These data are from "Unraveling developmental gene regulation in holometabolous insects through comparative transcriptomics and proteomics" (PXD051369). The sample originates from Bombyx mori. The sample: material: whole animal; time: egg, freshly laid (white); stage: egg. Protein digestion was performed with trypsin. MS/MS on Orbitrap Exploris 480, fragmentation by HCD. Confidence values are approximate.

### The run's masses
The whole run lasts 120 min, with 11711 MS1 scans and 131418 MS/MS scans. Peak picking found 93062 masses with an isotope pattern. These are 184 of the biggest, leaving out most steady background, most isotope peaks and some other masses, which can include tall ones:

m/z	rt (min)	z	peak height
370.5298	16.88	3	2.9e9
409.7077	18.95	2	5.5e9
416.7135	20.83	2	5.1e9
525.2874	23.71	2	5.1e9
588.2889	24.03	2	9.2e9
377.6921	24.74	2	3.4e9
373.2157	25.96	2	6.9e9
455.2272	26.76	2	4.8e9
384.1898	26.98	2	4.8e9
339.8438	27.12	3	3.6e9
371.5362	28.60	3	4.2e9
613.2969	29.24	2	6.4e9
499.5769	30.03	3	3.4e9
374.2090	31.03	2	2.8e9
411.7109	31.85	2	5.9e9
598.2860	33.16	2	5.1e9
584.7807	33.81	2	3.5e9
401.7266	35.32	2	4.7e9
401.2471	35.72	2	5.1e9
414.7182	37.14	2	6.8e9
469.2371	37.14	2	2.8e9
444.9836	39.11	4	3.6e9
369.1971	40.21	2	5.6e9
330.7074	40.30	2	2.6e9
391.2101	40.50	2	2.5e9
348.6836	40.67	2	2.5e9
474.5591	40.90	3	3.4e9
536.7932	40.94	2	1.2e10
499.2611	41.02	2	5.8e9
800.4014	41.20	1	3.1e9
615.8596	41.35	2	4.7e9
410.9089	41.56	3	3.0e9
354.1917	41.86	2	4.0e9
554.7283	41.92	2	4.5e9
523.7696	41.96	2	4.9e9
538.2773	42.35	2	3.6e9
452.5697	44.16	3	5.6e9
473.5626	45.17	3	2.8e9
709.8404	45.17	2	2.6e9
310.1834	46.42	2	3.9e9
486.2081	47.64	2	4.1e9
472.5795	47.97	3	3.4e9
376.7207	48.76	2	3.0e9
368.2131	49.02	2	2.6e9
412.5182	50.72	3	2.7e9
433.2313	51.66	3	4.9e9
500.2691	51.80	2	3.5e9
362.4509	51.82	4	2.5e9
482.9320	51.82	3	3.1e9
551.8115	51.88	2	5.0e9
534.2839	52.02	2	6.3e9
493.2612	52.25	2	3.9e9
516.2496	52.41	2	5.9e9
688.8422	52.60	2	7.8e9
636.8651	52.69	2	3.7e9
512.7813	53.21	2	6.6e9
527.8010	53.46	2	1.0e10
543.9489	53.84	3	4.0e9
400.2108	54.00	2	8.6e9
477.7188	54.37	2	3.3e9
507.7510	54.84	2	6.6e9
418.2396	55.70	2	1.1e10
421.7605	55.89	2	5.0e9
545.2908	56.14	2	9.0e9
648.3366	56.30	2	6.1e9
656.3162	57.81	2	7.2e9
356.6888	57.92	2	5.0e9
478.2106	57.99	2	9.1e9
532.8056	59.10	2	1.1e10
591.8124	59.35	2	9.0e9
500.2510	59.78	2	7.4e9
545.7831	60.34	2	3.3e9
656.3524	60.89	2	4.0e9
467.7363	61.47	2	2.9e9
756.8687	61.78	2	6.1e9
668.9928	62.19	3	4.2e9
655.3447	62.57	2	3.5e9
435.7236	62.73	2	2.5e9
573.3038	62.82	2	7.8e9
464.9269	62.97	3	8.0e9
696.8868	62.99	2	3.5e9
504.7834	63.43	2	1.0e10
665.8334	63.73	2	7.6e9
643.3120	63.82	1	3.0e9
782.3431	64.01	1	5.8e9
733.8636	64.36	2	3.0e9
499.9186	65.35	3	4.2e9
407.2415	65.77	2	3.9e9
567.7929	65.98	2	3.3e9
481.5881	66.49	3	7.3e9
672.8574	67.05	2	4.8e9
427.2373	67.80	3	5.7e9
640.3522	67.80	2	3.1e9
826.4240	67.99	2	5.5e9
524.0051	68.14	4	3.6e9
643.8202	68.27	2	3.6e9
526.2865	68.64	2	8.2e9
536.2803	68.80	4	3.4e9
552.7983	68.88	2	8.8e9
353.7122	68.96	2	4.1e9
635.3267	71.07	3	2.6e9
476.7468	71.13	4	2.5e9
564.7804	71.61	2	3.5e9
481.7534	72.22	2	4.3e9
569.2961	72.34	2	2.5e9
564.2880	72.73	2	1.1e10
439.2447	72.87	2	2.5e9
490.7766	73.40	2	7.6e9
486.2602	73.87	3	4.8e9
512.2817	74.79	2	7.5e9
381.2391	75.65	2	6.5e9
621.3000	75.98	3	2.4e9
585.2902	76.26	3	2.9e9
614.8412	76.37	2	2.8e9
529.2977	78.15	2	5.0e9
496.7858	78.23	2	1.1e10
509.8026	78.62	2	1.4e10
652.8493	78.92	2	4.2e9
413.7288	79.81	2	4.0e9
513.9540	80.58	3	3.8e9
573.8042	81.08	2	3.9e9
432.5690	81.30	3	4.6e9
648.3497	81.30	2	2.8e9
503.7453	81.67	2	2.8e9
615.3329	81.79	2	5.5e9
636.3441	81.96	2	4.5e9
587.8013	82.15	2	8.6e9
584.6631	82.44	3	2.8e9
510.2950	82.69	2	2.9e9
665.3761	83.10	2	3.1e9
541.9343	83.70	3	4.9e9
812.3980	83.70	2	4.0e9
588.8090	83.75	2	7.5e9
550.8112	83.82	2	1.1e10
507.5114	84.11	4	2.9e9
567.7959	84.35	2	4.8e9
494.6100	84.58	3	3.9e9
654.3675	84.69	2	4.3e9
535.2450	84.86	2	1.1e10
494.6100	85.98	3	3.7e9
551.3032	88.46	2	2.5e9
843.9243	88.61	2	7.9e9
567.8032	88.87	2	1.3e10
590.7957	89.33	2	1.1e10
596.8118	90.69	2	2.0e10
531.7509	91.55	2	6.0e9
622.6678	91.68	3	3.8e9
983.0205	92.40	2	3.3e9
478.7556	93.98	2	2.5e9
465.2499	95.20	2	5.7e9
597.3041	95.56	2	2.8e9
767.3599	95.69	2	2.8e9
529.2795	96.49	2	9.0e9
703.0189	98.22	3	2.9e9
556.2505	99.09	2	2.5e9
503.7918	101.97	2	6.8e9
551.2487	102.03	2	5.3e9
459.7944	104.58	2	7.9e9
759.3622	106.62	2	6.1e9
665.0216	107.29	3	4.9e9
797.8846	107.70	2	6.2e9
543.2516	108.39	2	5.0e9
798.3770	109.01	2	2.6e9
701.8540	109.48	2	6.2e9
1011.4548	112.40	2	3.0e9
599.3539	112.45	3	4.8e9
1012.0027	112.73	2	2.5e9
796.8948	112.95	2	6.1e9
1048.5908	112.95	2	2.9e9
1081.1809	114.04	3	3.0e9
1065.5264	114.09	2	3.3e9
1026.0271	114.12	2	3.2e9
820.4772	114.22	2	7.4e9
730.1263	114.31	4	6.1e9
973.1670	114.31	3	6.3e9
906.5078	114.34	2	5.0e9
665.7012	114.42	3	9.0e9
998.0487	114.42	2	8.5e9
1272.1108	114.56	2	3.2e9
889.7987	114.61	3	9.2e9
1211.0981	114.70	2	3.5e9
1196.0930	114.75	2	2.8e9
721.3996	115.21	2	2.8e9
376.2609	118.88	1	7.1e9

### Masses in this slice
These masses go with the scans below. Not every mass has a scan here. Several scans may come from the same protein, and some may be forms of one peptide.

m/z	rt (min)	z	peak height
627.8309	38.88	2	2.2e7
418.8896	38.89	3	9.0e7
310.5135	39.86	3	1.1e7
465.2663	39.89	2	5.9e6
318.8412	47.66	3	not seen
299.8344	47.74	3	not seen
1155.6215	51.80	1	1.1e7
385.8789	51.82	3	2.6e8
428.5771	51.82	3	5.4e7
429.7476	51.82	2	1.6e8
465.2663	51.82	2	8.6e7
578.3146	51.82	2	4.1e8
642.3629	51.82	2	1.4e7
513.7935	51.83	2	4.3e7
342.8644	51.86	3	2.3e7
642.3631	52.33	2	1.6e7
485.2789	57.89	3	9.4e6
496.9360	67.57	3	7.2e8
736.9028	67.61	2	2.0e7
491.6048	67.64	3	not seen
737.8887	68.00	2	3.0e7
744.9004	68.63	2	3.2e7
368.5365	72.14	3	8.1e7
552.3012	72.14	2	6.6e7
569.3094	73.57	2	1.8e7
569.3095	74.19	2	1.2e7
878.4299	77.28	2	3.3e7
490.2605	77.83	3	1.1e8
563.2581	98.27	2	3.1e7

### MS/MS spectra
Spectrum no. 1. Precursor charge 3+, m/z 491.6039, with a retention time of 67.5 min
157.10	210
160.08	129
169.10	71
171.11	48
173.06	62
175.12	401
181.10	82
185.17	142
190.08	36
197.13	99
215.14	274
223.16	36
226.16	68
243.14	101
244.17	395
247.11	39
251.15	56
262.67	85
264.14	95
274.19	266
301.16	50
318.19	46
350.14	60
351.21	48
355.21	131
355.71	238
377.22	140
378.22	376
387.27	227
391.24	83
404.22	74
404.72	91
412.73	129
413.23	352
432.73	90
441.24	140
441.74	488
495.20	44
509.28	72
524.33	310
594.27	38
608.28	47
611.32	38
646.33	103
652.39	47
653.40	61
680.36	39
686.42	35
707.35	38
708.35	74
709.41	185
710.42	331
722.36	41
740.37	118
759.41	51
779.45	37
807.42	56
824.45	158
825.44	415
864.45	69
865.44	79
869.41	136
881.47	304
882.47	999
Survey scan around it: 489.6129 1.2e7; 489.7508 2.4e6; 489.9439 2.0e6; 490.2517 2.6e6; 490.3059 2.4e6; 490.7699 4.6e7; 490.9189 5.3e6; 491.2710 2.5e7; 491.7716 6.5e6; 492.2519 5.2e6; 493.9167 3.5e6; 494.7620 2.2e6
ID: unidentified

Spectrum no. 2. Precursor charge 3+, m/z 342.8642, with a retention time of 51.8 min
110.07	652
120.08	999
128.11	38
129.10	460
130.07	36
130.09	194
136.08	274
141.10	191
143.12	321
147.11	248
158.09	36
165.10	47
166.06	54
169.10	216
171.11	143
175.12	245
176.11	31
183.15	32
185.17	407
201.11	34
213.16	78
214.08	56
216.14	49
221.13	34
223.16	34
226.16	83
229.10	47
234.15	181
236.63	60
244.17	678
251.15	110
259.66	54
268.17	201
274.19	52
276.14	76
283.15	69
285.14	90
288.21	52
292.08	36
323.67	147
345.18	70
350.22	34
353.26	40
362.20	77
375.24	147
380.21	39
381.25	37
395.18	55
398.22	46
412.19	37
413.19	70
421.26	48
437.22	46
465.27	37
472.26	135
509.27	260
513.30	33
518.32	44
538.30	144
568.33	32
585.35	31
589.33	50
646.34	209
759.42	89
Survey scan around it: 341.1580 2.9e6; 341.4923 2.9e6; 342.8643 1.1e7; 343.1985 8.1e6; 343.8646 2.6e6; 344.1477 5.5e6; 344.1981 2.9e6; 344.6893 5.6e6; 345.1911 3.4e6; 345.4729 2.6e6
ID: PAVIHFQSK [very high, 99%]
Source protein: Vitellogenin (VG, Q27309)
Peak annotations:
147.11: y_1
234.15: y_2
362.20: y_3
509.27: y_4
646.34: y_5
323.67: y_5^2+
759.42: y_6
380.21: y_6^2+
465.27: y_8^2+
169.10: b_2
268.17: b_3
381.25: b_4
518.32: b_5
259.66: b_5^2+
129.10: y_1-H2O
130.09: y_1-NH3
216.14: y_2-H2O
345.18: y_3-NH3
141.10: a_2
353.26: a_4
143.12: internal-AV-CO
171.11: internal-AV
185.17: internal-VI-CO
213.16: internal-VI
223.16: internal-IH-CO
251.15: internal-IH
276.14: internal-FQ
285.14: internal-HF
350.22: internal-VIH
398.22: internal-IHF
421.26: internal-AVIH
110.07: immonium H
120.08: immonium F

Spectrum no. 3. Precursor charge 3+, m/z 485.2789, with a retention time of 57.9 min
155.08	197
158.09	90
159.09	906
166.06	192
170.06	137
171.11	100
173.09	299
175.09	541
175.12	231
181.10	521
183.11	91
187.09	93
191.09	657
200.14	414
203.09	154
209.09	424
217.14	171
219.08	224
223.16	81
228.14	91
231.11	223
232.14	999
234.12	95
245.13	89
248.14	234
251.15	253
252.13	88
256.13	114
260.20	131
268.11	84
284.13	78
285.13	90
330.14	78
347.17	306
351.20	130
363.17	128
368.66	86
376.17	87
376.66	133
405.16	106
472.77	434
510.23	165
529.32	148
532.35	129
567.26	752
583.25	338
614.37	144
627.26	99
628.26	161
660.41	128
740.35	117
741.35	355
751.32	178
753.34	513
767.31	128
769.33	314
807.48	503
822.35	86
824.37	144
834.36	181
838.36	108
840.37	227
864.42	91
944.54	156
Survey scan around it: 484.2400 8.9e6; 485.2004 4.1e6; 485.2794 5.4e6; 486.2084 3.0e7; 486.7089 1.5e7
ID: EPAVIHFQSK(cam)LK [moderate, 70%] or another sequence or form [very low, 30%]
Source protein: Vitellogenin (VG, Q27309), if the peptide is right
Peak annotations:
260.20: y_2
532.35: y_4
660.41: y_5
807.48: y_6
944.54: y_7
472.77: y_7^2+
529.32: y_8^2+
614.37: y_10^2+
209.09: b_2-H2O

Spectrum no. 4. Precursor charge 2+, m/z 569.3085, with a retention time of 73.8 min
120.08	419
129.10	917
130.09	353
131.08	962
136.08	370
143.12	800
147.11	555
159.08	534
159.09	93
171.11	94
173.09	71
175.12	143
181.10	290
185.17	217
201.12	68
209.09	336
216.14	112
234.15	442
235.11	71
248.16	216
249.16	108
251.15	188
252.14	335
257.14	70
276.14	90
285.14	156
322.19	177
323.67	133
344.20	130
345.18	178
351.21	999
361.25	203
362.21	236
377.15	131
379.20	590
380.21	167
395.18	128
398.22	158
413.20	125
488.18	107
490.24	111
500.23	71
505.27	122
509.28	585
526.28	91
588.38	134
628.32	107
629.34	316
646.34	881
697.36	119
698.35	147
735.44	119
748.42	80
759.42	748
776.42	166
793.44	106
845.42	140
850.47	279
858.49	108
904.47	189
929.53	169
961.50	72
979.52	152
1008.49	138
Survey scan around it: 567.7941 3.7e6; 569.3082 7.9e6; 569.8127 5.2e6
Compared with scan 2, the neutral mass is about 111.03 Da heavier. The peaks in common include that scan's y_1, y_2, y_3, y_4, y_5, y_5^2+, y_6 and y_6^2+. Moved by the same mass: that scan's b_3 to 379.20 (b_4 here), b_5 to 629.34 (b_6 here).
ID: (pyro)-EPAVIHFQSK [moderate, 75%] or another sequence or form [very low, 25%]
Source protein: Vitellogenin (VG, Q27309), if the peptide is right
Peak annotations:
147.11: y_1
234.15: y_2
362.21: y_3
509.28: y_4
646.34: y_5
323.67: y_5^2+
759.42: y_6
380.21: y_6^2+
858.49: y_7
929.53: y_8
209.09: b_2
379.20: b_4
629.34: b_6
776.42: b_7
904.47: b_8
129.10: y_1-H2O
130.09: y_1-NH3
216.14: y_2-H2O
344.20: y_3-H2O
345.18: y_3-NH3
628.32: y_5-H2O
181.10: a_2
252.14: a_3
351.21: a_4
748.42: a_7
143.12: internal-AV-CO
171.11: internal-AV
251.15: internal-IH
257.14: internal-HF-CO
276.14: internal-FQ
285.14: internal-HF
398.22: internal-IHF
413.20: internal-HFQ
500.23: internal-HFQS
526.28: internal-IHFQ
120.08: immonium F

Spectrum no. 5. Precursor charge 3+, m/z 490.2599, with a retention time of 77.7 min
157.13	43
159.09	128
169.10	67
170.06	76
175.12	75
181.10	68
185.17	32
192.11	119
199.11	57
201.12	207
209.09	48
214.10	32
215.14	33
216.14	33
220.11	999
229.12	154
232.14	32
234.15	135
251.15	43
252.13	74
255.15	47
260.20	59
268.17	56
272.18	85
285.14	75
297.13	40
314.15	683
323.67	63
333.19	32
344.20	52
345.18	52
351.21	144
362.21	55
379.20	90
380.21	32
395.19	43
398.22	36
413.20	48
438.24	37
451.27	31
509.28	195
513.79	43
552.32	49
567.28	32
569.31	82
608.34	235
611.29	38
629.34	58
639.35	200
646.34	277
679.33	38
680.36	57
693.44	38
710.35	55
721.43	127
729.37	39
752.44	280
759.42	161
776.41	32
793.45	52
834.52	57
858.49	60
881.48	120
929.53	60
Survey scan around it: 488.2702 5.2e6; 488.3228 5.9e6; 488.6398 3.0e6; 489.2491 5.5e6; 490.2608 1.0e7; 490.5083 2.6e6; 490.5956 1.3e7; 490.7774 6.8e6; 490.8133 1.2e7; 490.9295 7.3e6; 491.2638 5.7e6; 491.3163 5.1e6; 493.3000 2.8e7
Relative to scan 2, this peptide measures about 442.19 Da heavier. Shared peaks include that scan's y_2, y_3, y_4, y_5, y_5^2+, y_6 and y_6^2+. Shifted by that mass: scan 2's b_2 to 611.29 (b_5 here), b_3 to 710.35 (b_6 here).
ID: YKEPAVIHFQSK and a sodium ion in place of a proton (+21.982 Da), position not fixed by the fragments [high, 90%]
Source protein: Vitellogenin (VG, Q27309)
Peak annotations:
234.15: y_2
362.21: y_3
509.28: y_4
646.34: y_5
323.67: y_5^2+
759.42: y_6
380.21: y_6^2+
858.49: y_7
929.53: y_8
513.79: y_9^2+
611.29: b_5
710.35: b_6
216.14: y_2-H2O
344.20: y_3-H2O
345.18: y_3-NH3

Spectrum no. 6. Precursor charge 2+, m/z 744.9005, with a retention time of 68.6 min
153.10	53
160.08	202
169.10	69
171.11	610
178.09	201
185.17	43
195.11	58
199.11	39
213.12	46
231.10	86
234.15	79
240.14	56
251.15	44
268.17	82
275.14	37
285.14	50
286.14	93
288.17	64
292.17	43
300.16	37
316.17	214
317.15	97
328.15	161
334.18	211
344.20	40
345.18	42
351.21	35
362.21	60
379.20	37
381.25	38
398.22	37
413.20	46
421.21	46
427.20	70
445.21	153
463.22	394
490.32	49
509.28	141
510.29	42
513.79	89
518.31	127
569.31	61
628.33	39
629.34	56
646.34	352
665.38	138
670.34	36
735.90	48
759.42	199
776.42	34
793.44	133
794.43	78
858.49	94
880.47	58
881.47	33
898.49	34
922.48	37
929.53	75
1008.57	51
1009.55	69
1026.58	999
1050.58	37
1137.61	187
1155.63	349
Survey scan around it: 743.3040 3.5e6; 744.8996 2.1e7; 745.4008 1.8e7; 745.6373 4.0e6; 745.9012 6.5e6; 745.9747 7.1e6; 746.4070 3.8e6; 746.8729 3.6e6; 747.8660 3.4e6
Compared with scan 5, the neutral mass is about 20.03 Da heavier. The peaks in common include that scan's y_2, y_3, y_4, y_5, y_6, y_7, y_8 and y_9^2+.
ID: (ac)-YKEPAVIHFQSK [moderate, 70%] or YK(ac)EPAVIHFQSK [very low, 15%] or another sequence or form [very low, 15%]
Localization is not certain.
Source protein: Vitellogenin (VG, Q27309)
Peak annotations, taking the likeliest candidate:
234.15: y_2
362.21: y_3
509.28: y_4
646.34: y_5
759.42: y_6
858.49: y_7
929.53: y_8
1026.58: y_9
513.79: y_9^2+
1155.63: y_10
334.18: b_2
463.22: b_3
628.33: b_10^2+
344.20: y_3-H2O
345.18: y_3-NH3
1008.57: y_9-H2O
1009.55: y_9-NH3
1137.61: y_10-H2O
569.31: y_10-H2O^2+
316.17: b_2-H2O
317.15: b_2-NH3
445.21: b_3-H2O
178.09: a_1
735.90: prec-H2O^2+
169.10: internal-PA
171.11: internal-AV
251.15: internal-IH
268.17: internal-PAV
285.14: internal-HF
381.25: internal-PAVI
398.22: internal-IHF
413.20: internal-HFQ
518.31: internal-PAVIH
665.38: internal-PAVIHF

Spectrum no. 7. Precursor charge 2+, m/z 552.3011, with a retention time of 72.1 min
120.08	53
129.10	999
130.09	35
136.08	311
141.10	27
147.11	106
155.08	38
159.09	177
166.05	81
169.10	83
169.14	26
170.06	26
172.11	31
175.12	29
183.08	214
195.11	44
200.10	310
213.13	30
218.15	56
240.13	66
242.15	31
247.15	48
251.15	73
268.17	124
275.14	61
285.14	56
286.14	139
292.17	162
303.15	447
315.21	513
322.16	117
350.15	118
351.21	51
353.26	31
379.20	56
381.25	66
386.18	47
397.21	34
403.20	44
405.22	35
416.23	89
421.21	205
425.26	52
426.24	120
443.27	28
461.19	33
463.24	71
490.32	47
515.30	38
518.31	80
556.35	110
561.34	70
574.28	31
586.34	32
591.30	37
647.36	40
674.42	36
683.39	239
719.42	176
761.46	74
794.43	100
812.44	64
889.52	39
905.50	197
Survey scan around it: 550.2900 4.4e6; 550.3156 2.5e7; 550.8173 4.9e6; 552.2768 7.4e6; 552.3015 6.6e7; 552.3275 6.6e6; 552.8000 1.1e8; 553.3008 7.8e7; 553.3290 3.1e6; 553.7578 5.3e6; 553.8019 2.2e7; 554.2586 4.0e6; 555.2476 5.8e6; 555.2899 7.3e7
ID: YKEPAVIHF [very high, 99%]
Source protein: Vitellogenin (VG, Q27309)
Peak annotations:
303.15: y_2
416.23: y_3
515.30: y_4
586.34: y_5
683.39: y_6
812.44: y_7
292.17: b_2
421.21: b_3
285.14: y_2-H2O
794.43: y_7-H2O
275.14: b_2-NH3
403.20: b_3-H2O
268.17: internal-PAV
381.25: internal-PAVI
397.21: internal-EPAV
426.24: internal-KEPA
518.31: internal-PAVIH
120.08: immonium F
136.08: immonium Y

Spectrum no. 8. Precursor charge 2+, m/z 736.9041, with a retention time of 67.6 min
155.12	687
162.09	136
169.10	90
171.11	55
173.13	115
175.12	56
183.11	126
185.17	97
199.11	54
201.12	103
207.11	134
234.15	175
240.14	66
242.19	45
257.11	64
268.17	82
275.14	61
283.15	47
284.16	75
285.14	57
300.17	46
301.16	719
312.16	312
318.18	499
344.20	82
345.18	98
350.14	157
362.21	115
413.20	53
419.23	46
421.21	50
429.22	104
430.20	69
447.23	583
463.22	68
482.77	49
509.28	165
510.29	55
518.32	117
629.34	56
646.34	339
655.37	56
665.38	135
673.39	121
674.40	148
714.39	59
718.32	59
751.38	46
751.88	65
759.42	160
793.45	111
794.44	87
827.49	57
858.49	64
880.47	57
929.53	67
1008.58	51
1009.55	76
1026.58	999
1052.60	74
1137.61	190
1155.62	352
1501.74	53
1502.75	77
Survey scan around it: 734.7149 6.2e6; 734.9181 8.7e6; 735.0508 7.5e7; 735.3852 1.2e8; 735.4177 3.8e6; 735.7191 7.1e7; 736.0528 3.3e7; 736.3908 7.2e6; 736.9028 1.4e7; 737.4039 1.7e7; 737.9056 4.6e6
ID: (+26)-YKEPAVIHFQSK [very low, 30%] or another sequence or form [moderate, 70%]
Source protein: Vitellogenin (VG, Q27309), if the peptide is right
Peak annotations:
234.15: y_2
362.21: y_3
509.28: y_4
646.34: y_5
759.42: y_6
858.49: y_7
929.53: y_8
1026.58: y_9
1155.62: y_10
318.18: b_2
447.23: b_3
714.39: b_6
482.77: b_8^2+
344.20: y_3-H2O
345.18: y_3-NH3
1008.58: y_9-H2O
1009.55: y_9-NH3
1137.61: y_10-H2O
300.17: b_2-H2O
301.16: b_2-NH3
429.22: b_3-H2O
430.20: b_3-NH3
162.09: a_1
419.23: a_3
169.10: internal-PA
171.11: internal-AV
268.17: internal-PAV
285.14: internal-HF
413.20: internal-HFQ
518.32: internal-PAVIH
665.38: internal-PAVIHF

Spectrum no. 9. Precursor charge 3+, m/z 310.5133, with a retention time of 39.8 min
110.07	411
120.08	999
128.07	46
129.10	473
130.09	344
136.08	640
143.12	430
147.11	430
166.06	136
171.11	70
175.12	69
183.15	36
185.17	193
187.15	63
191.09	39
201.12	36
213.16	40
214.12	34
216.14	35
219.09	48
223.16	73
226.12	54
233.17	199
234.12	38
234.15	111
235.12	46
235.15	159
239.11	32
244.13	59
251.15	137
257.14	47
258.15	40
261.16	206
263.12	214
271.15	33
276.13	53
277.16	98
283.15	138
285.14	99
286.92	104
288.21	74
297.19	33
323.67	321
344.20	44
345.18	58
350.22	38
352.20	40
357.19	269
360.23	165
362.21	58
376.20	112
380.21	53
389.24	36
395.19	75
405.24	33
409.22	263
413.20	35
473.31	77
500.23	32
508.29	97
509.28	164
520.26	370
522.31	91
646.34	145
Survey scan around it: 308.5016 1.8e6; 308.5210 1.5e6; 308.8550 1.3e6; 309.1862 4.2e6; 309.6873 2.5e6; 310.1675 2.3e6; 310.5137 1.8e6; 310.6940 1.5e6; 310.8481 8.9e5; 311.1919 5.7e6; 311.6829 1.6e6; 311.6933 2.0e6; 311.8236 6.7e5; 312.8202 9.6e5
Compared with scan 2, the neutral mass is about 97.05 Da lighter. The peaks in common include scan 2's y_1, y_2, y_3, y_4, y_5, y_5^2+ and y_6^2+. Moved by the same mass: scan 2's b_3 to 171.11 (b_2 here).
ID: AVIHFQSK [very high, 99%]
Source protein: Vitellogenin (VG, Q27309)
Peak annotations:
147.11: y_1
234.15: y_2
362.21: y_3
509.28: y_4
646.34: y_5
323.67: y_5^2+
380.21: y_6^2+
171.11: b_2
129.10: y_1-H2O
130.09: y_1-NH3
216.14: y_2-H2O
344.20: y_3-H2O
345.18: y_3-NH3
143.12: a_2
350.22: internal-VIH
413.20: internal-HFQ
500.23: internal-HFQS
110.07: immonium H
120.08: immonium F

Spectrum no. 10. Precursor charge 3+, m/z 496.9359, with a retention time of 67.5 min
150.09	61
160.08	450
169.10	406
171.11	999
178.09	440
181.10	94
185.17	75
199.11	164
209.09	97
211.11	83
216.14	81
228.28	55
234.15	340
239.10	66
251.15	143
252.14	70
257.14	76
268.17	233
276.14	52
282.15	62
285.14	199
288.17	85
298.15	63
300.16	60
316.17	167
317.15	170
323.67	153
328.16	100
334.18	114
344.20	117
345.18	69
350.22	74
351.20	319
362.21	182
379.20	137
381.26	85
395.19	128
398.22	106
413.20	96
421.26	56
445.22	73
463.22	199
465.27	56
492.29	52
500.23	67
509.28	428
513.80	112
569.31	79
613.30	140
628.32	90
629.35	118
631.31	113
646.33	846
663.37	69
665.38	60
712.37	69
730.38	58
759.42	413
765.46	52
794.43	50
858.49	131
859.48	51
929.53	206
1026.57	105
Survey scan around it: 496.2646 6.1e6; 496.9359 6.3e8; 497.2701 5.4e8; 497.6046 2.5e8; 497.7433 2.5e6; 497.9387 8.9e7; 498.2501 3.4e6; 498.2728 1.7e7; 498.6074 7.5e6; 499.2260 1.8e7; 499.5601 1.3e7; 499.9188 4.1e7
Against scan 5, this peptide measures about 20.03 Da heavier. Recurring here: that scan's y_3, y_4, y_5, y_5^2+, y_6, y_7, y_8 and y_9^2+. Moved by the same mass: that scan's b_5 to 631.31, b_6 to 730.38.
ID: (ac)-YKEPAVIHFQSK [moderate, 75%] or YK(ac)EPAVIHFQSK [very low, 15%]
Localization is not certain.
Source protein: Vitellogenin (VG, Q27309)
Peak annotations, taking the likeliest candidate:
234.15: y_2
362.21: y_3
509.28: y_4
646.33: y_5
323.67: y_5^2+
759.42: y_6
858.49: y_7
929.53: y_8
465.27: y_8^2+
1026.57: y_9
513.80: y_9^2+
334.18: b_2
463.22: b_3
631.31: b_5
730.38: b_6
628.32: b_10^2+
216.14: y_2-H2O
344.20: y_3-H2O
345.18: y_3-NH3
569.31: y_10-H2O^2+
316.17: b_2-H2O
317.15: b_2-NH3
445.22: b_3-H2O
613.30: b_5-H2O
712.37: b_6-H2O
178.09: a_1
169.10: internal-PA
171.11: internal-AV
251.15: internal-IH
257.14: internal-HF-CO
268.17: internal-PAV
276.14: internal-FQ
285.14: internal-HF
350.22: internal-VIH
398.22: internal-IHF
665.38: internal-PAVIHF

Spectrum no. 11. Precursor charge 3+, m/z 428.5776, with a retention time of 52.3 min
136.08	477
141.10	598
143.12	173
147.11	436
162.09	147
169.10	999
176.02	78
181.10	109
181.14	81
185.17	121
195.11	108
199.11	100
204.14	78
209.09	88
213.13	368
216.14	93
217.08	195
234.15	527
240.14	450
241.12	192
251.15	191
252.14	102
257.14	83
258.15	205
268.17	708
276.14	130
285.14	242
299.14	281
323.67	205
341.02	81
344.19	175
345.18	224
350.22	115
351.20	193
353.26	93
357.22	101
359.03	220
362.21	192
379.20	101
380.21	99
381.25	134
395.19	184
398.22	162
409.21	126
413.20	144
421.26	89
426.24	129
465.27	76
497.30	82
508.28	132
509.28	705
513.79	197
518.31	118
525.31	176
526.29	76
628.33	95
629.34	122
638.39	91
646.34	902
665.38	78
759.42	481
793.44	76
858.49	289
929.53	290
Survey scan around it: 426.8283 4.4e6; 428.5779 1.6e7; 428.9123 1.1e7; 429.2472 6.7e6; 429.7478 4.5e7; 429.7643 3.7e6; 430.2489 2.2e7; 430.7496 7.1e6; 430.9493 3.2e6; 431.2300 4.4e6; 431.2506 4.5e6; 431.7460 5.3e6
Relative to scan 2, this peptide measures about 257.14 Da heavier. Shared peaks include scan 2's y_2, y_3, y_4, y_5, y_5^2+, y_6, y_6^2+ and y_8^2+. Shifted by that mass: that scan's b_2 to 426.24 (b_4 here), b_3 to 525.31 (b_5 here), b_4 to 638.39 (b_6 here).
ID: KEPAVIHFQSK [very high, 99%]
Source protein: Vitellogenin (VG, Q27309)
Peak annotations:
147.11: y_1
234.15: y_2
362.21: y_3
509.28: y_4
646.34: y_5
323.67: y_5^2+
759.42: y_6
380.21: y_6^2+
858.49: y_7
929.53: y_8
465.27: y_8^2+
513.79: y_9^2+
258.15: b_2
426.24: b_4
525.31: b_5
638.39: b_6
216.14: y_2-H2O
344.19: y_3-H2O
345.18: y_3-NH3
628.33: y_5-H2O
240.14: b_2-H2O
241.12: b_2-NH3
169.10: b_3-H2O^2+
409.21: b_4-NH3
508.28: b_5-NH3
251.15: internal-IH
257.14: internal-HF-CO
268.17: internal-PAV
276.14: internal-FQ
285.14: internal-HF
350.22: internal-VIH
381.25: internal-PAVI
398.22: internal-IHF
413.20: internal-HFQ
421.26: internal-AVIH
518.31: internal-PAVIH
665.38: internal-PAVIHF

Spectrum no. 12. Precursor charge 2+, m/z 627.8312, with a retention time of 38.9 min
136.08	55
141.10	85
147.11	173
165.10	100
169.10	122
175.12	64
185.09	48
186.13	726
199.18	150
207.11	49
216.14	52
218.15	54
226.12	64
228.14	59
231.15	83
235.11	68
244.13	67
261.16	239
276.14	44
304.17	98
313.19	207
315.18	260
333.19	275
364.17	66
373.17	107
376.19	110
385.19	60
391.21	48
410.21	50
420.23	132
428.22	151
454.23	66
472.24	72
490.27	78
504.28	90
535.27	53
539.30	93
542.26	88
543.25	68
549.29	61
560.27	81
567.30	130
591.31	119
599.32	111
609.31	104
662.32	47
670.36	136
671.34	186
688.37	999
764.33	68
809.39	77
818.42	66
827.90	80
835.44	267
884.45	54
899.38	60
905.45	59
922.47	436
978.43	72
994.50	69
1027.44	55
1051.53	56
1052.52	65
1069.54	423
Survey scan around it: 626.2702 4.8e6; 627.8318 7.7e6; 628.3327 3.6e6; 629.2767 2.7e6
ID: GKFSFPSKDNK [very high, 99%]
Source protein: Vitellogenin (VG, Q27309)
Peak annotations:
147.11: y_1
261.16: y_2
376.19: y_3
504.28: y_4
591.31: y_5
688.37: y_6
835.44: y_7
922.47: y_8
1069.54: y_9
535.27: y_9^2+
599.32: y_10^2+
186.13: b_2
333.19: b_3
420.23: b_4
567.30: b_5
994.50: b_9
244.13: y_2-NH3
670.36: y_6-H2O
671.34: y_6-NH3
905.45: y_8-NH3
1051.53: y_9-H2O
1052.52: y_9-NH3
169.10: b_2-NH3
315.18: b_3-H2O
549.29: b_5-H2O
539.30: a_5
185.09: internal-PS
207.11: internal-FS-CO
216.14: internal-SK
235.11: internal-FS
313.19: internal-PSK
428.22: internal-PSKD
542.26: internal-PSKDN

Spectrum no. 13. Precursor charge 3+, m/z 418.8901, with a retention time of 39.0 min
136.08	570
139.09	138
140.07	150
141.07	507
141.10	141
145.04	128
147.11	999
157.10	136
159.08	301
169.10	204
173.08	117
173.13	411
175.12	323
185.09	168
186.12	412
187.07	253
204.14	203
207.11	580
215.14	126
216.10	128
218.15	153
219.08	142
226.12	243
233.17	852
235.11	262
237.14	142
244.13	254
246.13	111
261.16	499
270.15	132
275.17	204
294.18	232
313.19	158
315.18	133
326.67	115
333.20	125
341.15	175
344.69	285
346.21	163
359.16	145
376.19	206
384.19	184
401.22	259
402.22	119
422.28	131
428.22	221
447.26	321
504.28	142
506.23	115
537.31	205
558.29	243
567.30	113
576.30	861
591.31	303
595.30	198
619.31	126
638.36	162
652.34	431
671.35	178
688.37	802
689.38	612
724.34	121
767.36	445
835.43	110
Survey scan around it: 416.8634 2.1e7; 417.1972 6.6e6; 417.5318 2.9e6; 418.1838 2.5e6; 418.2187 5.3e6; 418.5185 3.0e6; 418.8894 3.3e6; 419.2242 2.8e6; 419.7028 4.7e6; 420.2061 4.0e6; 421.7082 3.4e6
Same neutral mass as scan 12, at another charge and at about the same time. The peaks in common include scan 12's b_5, y_1, y_2, y_3, y_4, y_5, y_6 and y_7.
ID: GKFSFPSKDNK [very high, 99%]
Source protein: Vitellogenin (VG, Q27309)
Peak annotations:
147.11: y_1
261.16: y_2
376.19: y_3
504.28: y_4
591.31: y_5
688.37: y_6
344.69: y_6^2+
835.43: y_7
186.12: b_2
333.20: b_3
567.30: b_5
244.13: y_2-NH3
359.16: y_3-NH3
169.10: b_2-NH3
315.18: b_3-H2O
402.22: b_4-H2O
313.19: internal-PSK
428.22: internal-PSKD
Looks chimeric with: FLETAGAK (2+), giving y_2 218.15, y_3 275.17, y_4 346.21, y_5 447.26, y_6 576.30, b_6 619.31

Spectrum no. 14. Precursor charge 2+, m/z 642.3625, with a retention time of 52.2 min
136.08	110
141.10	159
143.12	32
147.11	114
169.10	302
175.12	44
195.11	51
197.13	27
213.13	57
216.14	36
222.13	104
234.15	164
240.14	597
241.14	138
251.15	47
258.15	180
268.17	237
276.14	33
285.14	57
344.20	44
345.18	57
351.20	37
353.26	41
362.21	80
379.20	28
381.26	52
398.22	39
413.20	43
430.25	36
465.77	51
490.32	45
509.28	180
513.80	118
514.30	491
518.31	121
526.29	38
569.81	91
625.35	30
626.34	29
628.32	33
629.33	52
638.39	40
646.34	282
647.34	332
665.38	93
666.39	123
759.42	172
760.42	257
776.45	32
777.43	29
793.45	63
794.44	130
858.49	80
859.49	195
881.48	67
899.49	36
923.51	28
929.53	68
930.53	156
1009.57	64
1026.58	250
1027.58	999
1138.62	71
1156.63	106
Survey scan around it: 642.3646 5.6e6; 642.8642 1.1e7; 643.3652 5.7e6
The same neutral mass as scan 11, at another charge and at about the same time. Shared peaks include that scan's y_2, y_3, y_4, y_5, y_6, y_7, y_8 and y_9^2+.
ID: KEPAVIHFQSK [very high, 99%]
Source protein: Vitellogenin (VG, Q27309)
Peak annotations:
147.11: y_1
234.15: y_2
362.21: y_3
509.28: y_4
646.34: y_5
759.42: y_6
858.49: y_7
929.53: y_8
1026.58: y_9
513.80: y_9^2+
258.15: b_2
638.39: b_6
216.14: y_2-H2O
344.20: y_3-H2O
345.18: y_3-NH3
628.32: y_5-H2O
240.14: b_2-H2O
268.17: internal-PAV
398.22: internal-IHF
413.20: internal-HFQ
518.31: internal-PAVIH
665.38: internal-PAVIHF

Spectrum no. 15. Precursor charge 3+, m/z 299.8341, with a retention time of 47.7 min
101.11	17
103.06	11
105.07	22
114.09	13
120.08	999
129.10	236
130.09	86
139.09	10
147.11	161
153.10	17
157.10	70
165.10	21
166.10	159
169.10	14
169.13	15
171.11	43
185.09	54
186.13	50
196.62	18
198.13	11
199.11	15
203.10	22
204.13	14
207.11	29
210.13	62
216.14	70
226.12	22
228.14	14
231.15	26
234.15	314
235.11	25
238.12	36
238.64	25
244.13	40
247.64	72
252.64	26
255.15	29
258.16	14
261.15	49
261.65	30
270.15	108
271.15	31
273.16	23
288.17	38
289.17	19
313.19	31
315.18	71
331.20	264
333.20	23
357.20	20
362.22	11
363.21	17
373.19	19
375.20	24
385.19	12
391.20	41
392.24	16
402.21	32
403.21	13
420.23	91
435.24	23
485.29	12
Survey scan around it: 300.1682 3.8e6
Against scan 12, this peptide measures about 357.17 Da lighter. The peaks in common include that scan's b_2, b_3, b_4 and y_1. Shifted by that mass: scan 12's y_5 to 234.15 (y_2 here), y_6 to 331.20 (y_3 here).
ID: GKFSFPSK [very high, 99%]
Source protein: Vitellogenin (VG, Q27309)
Peak annotations:
147.11: y_1
234.15: y_2
331.20: y_3
166.10: y_3^2+
186.13: b_2
333.20: b_3
420.23: b_4
129.10: y_1-H2O
130.09: y_1-NH3
216.14: y_2-H2O
313.19: y_3-H2O
157.10: y_3-H2O^2+
169.10: b_2-NH3
315.18: b_3-H2O
402.21: b_4-H2O
185.09: internal-PS
207.11: internal-FS-CO
235.11: internal-FS
363.21: internal-KFS
101.11: immonium K
120.08: immonium F

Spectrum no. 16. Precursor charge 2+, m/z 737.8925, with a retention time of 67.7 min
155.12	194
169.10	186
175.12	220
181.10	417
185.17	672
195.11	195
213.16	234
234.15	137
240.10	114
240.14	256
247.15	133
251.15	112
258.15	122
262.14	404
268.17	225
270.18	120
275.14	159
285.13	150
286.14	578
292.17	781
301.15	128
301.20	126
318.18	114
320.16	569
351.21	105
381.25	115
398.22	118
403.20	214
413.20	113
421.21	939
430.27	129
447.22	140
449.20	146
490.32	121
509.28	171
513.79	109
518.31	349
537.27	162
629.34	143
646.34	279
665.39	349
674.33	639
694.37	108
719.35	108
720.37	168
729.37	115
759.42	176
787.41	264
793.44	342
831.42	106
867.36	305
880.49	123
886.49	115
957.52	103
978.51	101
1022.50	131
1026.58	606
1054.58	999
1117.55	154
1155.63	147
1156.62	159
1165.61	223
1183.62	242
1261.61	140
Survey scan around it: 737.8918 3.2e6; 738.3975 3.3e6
Relative to scan 7, this peptide measures about 371.18 Da heavier. The peaks in common include that scan's b_2 and b_3. Shifted by that mass: scan 7's y_2 to 674.33 (y_5 here), y_3 to 787.41 (y_6 here), y_4 to 886.49 (y_7 here), y_5 to 957.52 (y_8 here), y_6 to 1054.58 (y_9 here).
ID: YKEPAVIHFQSK(fo) [moderate, 75%] or YKEPAVIHFQS(fo)K [very low, 15%]
Localization is not certain.
Source protein: Vitellogenin (VG, Q27309)
Peak annotations, taking the likeliest candidate:
262.14: y_2
537.27: y_4
674.33: y_5
787.41: y_6
886.49: y_7
957.52: y_8
1054.58: y_9
1183.62: y_10
292.17: b_2
421.21: b_3
1165.61: y_10-H2O
275.14: b_2-NH3
403.20: b_3-H2O
729.37: prec-NH3^2+
268.17: internal-PAV
381.25: internal-PAVI
398.22: internal-IHF
413.20: internal-HFQ
518.31: internal-PAVIH
665.39: internal-PAVIHF

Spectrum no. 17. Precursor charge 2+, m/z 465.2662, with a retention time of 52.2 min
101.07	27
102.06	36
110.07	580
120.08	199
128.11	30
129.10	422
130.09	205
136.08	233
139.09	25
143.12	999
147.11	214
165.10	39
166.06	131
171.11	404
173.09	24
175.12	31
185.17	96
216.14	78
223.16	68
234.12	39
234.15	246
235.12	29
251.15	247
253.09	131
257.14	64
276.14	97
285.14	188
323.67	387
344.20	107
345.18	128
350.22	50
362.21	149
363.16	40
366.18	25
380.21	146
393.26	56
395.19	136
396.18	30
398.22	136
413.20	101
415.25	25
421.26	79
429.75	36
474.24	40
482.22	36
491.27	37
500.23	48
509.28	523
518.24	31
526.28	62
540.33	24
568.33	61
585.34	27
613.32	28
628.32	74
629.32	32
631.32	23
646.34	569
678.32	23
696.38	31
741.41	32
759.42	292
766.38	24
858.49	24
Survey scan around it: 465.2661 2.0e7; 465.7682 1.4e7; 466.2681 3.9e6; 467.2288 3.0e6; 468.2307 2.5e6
Same neutral mass as scan 9, at another charge, but 12 min later. Recurring here: scan 9's b_2, y_1, y_2, y_3, y_4, y_5, y_5^2+ and y_6^2+.
ID: AVIHFQSK [very high, 99%]
Source protein: Vitellogenin (VG, Q27309)
Peak annotations:
147.11: y_1
234.15: y_2
362.21: y_3
509.28: y_4
646.34: y_5
323.67: y_5^2+
759.42: y_6
380.21: y_6^2+
858.49: y_7
429.75: y_7^2+
171.11: b_2
421.26: b_4
568.33: b_5
696.38: b_6
129.10: y_1-H2O
130.09: y_1-NH3
216.14: y_2-H2O
344.20: y_3-H2O
345.18: y_3-NH3
491.27: y_4-H2O
628.32: y_5-H2O
741.41: y_6-H2O
143.12: a_2
393.26: a_4
540.33: a_5
223.16: internal-IH-CO
251.15: internal-IH
257.14: internal-HF-CO
276.14: internal-FQ
285.14: internal-HF
350.22: internal-VIH
398.22: internal-IHF
413.20: internal-HFQ
500.23: internal-HFQS
526.28: internal-IHFQ
101.07: immonium Q
110.07: immonium H
120.08: immonium F

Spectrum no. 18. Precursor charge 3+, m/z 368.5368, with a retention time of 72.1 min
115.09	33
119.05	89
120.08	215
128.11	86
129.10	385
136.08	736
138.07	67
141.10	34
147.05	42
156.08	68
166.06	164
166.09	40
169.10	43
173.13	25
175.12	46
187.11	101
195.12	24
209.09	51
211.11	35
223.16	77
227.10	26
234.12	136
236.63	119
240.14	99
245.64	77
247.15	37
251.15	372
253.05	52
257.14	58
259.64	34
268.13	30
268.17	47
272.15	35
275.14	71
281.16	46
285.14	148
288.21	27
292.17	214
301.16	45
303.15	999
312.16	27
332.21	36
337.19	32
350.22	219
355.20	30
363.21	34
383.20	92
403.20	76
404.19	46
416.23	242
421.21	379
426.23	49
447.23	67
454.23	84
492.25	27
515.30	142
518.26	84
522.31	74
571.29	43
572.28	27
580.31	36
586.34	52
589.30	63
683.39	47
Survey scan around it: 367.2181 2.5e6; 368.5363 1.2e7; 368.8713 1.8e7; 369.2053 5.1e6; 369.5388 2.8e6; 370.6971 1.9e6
Same neutral mass as scan 7, in a different charge state and at about the same time. The peaks in common include that scan's b_2, b_3, y_2, y_3, y_4, y_5 and y_6.
ID: YKEPAVIHF [very high, 99%]
Source protein: Vitellogenin (VG, Q27309)
Peak annotations:
166.09: y_1
303.15: y_2
416.23: y_3
515.30: y_4
586.34: y_5
683.39: y_6
292.17: b_2
421.21: b_3
211.11: b_3^2+
518.26: b_4
259.64: b_4^2+
589.30: b_5
285.14: y_2-H2O
275.14: b_2-NH3
403.20: b_3-H2O
404.19: b_3-NH3
571.29: b_5-H2O
141.10: internal-PA-CO
169.10: internal-PA
209.09: internal-EP-H2O
223.16: internal-IH-CO
227.10: internal-EP
251.15: internal-IH
268.17: internal-PAV
337.19: internal-KEP-H2O
350.22: internal-VIH
355.20: internal-KEP
120.08: immonium F
136.08: immonium Y

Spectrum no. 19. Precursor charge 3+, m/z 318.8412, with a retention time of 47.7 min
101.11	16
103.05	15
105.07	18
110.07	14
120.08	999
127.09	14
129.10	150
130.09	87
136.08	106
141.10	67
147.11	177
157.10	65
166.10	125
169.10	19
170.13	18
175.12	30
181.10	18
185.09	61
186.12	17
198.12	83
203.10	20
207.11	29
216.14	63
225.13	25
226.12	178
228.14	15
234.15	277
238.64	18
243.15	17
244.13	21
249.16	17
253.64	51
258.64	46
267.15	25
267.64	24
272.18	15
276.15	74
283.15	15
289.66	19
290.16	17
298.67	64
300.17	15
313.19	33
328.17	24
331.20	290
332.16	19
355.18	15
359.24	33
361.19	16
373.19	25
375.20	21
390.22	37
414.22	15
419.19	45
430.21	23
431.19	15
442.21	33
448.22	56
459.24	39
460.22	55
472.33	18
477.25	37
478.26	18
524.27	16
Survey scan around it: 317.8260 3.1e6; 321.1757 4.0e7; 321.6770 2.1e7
ID: GK(cam)FSFPSK [low, 45%] or (cam)-GKFSFPSK [very low, 25%] or another sequence or form [very low, 30%]
Localization is not certain.
Source protein: Vitellogenin (VG, Q27309), if the peptide is right
Peak annotations, taking the likeliest candidate:
147.11: y_1
234.15: y_2
331.20: y_3
166.10: y_3^2+
243.15: b_2
390.22: b_3
477.25: b_4
361.19: b_6^2+
129.10: y_1-H2O
130.09: y_1-NH3
216.14: y_2-H2O
313.19: y_3-H2O
157.10: y_3-H2O^2+
226.12: b_2-NH3
373.19: b_3-NH3
459.24: b_4-H2O
460.22: b_4-NH3
185.09: internal-PS
332.16: internal-SFP
419.19: internal-SFPS
101.11: immonium K
120.08: immonium F

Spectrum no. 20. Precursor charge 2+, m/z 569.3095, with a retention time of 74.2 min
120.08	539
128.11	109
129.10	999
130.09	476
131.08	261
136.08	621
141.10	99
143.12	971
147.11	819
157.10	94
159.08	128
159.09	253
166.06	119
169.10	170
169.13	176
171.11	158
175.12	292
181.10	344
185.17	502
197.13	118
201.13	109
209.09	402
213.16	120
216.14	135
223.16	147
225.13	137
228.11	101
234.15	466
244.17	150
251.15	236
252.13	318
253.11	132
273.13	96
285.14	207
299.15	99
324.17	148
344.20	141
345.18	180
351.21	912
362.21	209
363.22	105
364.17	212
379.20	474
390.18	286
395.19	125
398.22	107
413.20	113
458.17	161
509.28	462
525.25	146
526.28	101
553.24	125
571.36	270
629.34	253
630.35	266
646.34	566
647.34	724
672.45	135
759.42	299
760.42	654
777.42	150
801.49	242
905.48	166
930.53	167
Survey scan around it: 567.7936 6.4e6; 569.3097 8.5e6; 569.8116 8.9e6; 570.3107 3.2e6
Relative to scan 2, this peptide measures about 111.03 Da heavier. Shared peaks include that scan's y_1, y_2, y_3, y_4, y_5 and y_6. Shifted by that mass: that scan's b_3 to 379.20 (b_4 here).
ID: (pyro)-EPAVIHFQSK [moderate, 70%] or another sequence or form [very low, 30%]
Source protein: Vitellogenin (VG, Q27309), if the peptide is right
Peak annotations:
147.11: y_1
234.15: y_2
362.21: y_3
509.28: y_4
646.34: y_5
759.42: y_6
209.09: b_2
379.20: b_4
129.10: y_1-H2O
130.09: y_1-NH3
216.14: y_2-H2O
344.20: y_3-H2O
345.18: y_3-NH3
181.10: a_2
252.13: a_3
351.21: a_4
398.22: internal-IHF
413.20: internal-HFQ
526.28: internal-IHFQ
120.08: immonium F

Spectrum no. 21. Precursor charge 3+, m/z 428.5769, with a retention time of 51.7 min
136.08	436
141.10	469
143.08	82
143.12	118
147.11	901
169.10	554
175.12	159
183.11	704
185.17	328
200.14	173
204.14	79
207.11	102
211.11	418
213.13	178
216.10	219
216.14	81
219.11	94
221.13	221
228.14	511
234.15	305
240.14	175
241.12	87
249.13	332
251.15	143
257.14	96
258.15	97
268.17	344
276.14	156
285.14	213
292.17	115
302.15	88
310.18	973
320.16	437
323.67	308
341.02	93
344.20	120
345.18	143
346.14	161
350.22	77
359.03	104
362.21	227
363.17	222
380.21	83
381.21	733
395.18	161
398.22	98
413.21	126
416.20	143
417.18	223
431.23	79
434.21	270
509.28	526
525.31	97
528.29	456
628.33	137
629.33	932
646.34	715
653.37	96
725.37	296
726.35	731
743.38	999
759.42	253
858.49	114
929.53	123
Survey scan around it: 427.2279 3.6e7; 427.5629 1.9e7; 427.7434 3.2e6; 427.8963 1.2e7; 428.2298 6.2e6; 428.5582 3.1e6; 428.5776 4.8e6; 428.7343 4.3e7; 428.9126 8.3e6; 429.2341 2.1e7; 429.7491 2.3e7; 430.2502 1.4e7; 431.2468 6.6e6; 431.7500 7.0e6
Same neutral mass as scan 14, at another charge and at about the same time. Shared peaks include that scan's y_1, y_2, y_3, y_4, y_5, y_6, y_7 and y_8.
ID: KEPAVIHFQSK [very high, 99%]
Source protein: Vitellogenin (VG, Q27309)
Peak annotations:
147.11: y_1
234.15: y_2
362.21: y_3
509.28: y_4
646.34: y_5
323.67: y_5^2+
759.42: y_6
380.21: y_6^2+
858.49: y_7
929.53: y_8
258.15: b_2
525.31: b_5
216.14: y_2-H2O
344.20: y_3-H2O
345.18: y_3-NH3
628.33: y_5-H2O
240.14: b_2-H2O
241.12: b_2-NH3
169.10: b_3-H2O^2+
268.17: internal-PAV
350.22: internal-VIH
363.17: internal-FQS
398.22: internal-IHF

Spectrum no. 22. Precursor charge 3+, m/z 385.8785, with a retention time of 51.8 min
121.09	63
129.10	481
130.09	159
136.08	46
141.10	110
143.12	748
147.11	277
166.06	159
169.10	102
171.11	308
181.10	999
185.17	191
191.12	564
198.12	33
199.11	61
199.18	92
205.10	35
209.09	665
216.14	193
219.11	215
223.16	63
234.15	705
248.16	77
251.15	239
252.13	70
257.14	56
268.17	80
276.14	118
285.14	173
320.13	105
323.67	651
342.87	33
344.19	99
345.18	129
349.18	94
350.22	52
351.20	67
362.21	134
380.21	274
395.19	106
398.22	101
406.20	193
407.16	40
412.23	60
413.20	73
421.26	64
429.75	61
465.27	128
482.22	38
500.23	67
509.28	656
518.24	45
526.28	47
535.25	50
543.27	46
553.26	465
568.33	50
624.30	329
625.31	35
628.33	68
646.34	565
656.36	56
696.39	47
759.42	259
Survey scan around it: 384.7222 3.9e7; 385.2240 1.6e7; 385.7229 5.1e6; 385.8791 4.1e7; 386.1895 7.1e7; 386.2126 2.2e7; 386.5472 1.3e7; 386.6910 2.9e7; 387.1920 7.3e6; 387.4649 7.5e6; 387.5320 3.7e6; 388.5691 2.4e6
Relative to scan 21, the neutral mass is about 128.10 Da lighter. Shared peaks include that scan's y_1, y_2, y_3, y_4, y_5, y_5^2+, y_6 and y_6^2+.
ID: EPAVIHFQSK [very high, 99%]
Source protein: Vitellogenin (VG, Q27309)
Peak annotations:
147.11: y_1
234.15: y_2
362.21: y_3
509.28: y_4
646.34: y_5
323.67: y_5^2+
759.42: y_6
380.21: y_6^2+
429.75: y_7^2+
465.27: y_8^2+
342.87: y_9^3+
129.10: y_1-H2O
130.09: y_1-NH3
216.14: y_2-H2O
344.19: y_3-H2O
345.18: y_3-NH3
628.33: y_5-H2O
209.09: b_2-H2O
199.11: a_2
141.10: internal-PA-CO
143.12: internal-AV-CO
169.10: internal-PA
171.11: internal-AV
223.16: internal-IH-CO
251.15: internal-IH
257.14: internal-HF-CO
268.17: internal-PAV
276.14: internal-FQ
285.14: internal-HF
350.22: internal-VIH
398.22: internal-IHF
413.20: internal-HFQ
421.26: internal-AVIH
500.23: internal-HFQS
526.28: internal-IHFQ

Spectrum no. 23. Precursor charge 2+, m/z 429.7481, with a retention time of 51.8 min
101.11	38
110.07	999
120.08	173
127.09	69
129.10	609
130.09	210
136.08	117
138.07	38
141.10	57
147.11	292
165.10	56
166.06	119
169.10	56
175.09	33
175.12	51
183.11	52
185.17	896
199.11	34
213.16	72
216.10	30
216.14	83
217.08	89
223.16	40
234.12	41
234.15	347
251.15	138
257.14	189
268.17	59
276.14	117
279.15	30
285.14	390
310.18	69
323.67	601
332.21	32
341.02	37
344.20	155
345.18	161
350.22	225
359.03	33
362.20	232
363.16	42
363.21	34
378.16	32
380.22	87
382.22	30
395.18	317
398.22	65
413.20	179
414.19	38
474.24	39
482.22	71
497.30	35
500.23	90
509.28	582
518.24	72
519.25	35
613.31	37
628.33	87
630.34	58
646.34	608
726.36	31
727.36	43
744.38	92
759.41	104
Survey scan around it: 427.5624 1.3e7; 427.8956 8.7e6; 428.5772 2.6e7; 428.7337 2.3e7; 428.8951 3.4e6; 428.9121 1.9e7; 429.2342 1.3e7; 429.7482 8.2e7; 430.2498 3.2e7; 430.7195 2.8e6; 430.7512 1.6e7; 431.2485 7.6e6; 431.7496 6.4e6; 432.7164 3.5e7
Against scan 17, the neutral mass is about 71.04 Da lighter. The two peak together, so the shorter may have broken off the longer in the ion source. Shared peaks include that scan's y_1, y_2, y_3, y_4, y_5, y_5^2+, y_6 and y_6^2+. Moved by the same mass: that scan's b_4 to 350.22 (b_3 here), b_5 to 497.30 (b_4 here).
ID: VIHFQSK [very high, 99%]
Source protein: Vitellogenin (VG, Q27309)
Peak annotations:
147.11: y_1
234.15: y_2
362.20: y_3
509.28: y_4
646.34: y_5
323.67: y_5^2+
759.41: y_6
380.22: y_6^2+
213.16: b_2
350.22: b_3
497.30: b_4
129.10: y_1-H2O
130.09: y_1-NH3
216.14: y_2-H2O
344.20: y_3-H2O
345.18: y_3-NH3
628.33: y_5-H2O
332.21: b_3-H2O
185.17: a_2
216.10: internal-QS
223.16: internal-IH-CO
251.15: internal-IH
257.14: internal-HF-CO
276.14: internal-FQ
285.14: internal-HF
398.22: internal-IHF
413.20: internal-HFQ
500.23: internal-HFQS
101.11: immonium K
110.07: immonium H
120.08: immonium F

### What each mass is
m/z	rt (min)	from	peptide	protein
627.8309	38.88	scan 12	GKFSFPSKDNK	VG
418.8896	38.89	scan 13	GKFSFPSKDNK	VG
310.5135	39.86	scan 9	AVIHFQSK	VG
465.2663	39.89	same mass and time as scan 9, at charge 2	AVIHFQSK	VG
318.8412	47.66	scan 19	GK(cam)FSFPSK (only a guess)	VG, if the peptide is right
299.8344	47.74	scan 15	GKFSFPSK	VG
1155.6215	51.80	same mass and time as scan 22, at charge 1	EPAVIHFQSK	VG
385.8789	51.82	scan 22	EPAVIHFQSK	VG
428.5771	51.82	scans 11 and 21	KEPAVIHFQSK	VG
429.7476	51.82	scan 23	VIHFQSK	VG
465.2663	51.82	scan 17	AVIHFQSK	VG
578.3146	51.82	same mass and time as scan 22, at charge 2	EPAVIHFQSK	VG
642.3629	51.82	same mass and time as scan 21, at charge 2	KEPAVIHFQSK	VG
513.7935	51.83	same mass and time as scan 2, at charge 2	PAVIHFQSK	VG
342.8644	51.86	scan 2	PAVIHFQSK	VG
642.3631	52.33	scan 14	KEPAVIHFQSK	VG
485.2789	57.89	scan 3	EPAVIHFQSK(cam)LK (uncertain)	VG, if the peptide is right
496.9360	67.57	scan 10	(ac)-YKEPAVIHFQSK (site uncertain)	VG
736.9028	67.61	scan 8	(+26)-YKEPAVIHFQSK (only a guess)	VG, if the peptide is right
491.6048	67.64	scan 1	unknown	-
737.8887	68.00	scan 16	YKEPAVIHFQSK(fo) (site uncertain)	VG
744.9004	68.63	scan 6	(ac)-YKEPAVIHFQSK (site uncertain)	VG
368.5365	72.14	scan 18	YKEPAVIHF	VG
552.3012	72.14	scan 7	YKEPAVIHF	VG
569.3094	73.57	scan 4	(pyro)-EPAVIHFQSK (uncertain)	VG, if the peptide is right
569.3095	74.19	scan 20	(pyro)-EPAVIHFQSK (uncertain)	VG, if the peptide is right
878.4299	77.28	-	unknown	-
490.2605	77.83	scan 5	YKEPAVIHFQSK + a sodium ion in place of a proton (+21.982 Da) (site open)	VG
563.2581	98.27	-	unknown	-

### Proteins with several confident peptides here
- Scans 2, 5, 6, 7, 9, 10, 11, 12, 13, 14, 15, 16, 17, 18, 21, 22 and 23: 9 peptides of Vitellogenin (VG, Q27309). These scans cover residues 947-958 and 961-971 of its 1782 residues. Scans 3, 4, 8, 19 and 20 may belong here too.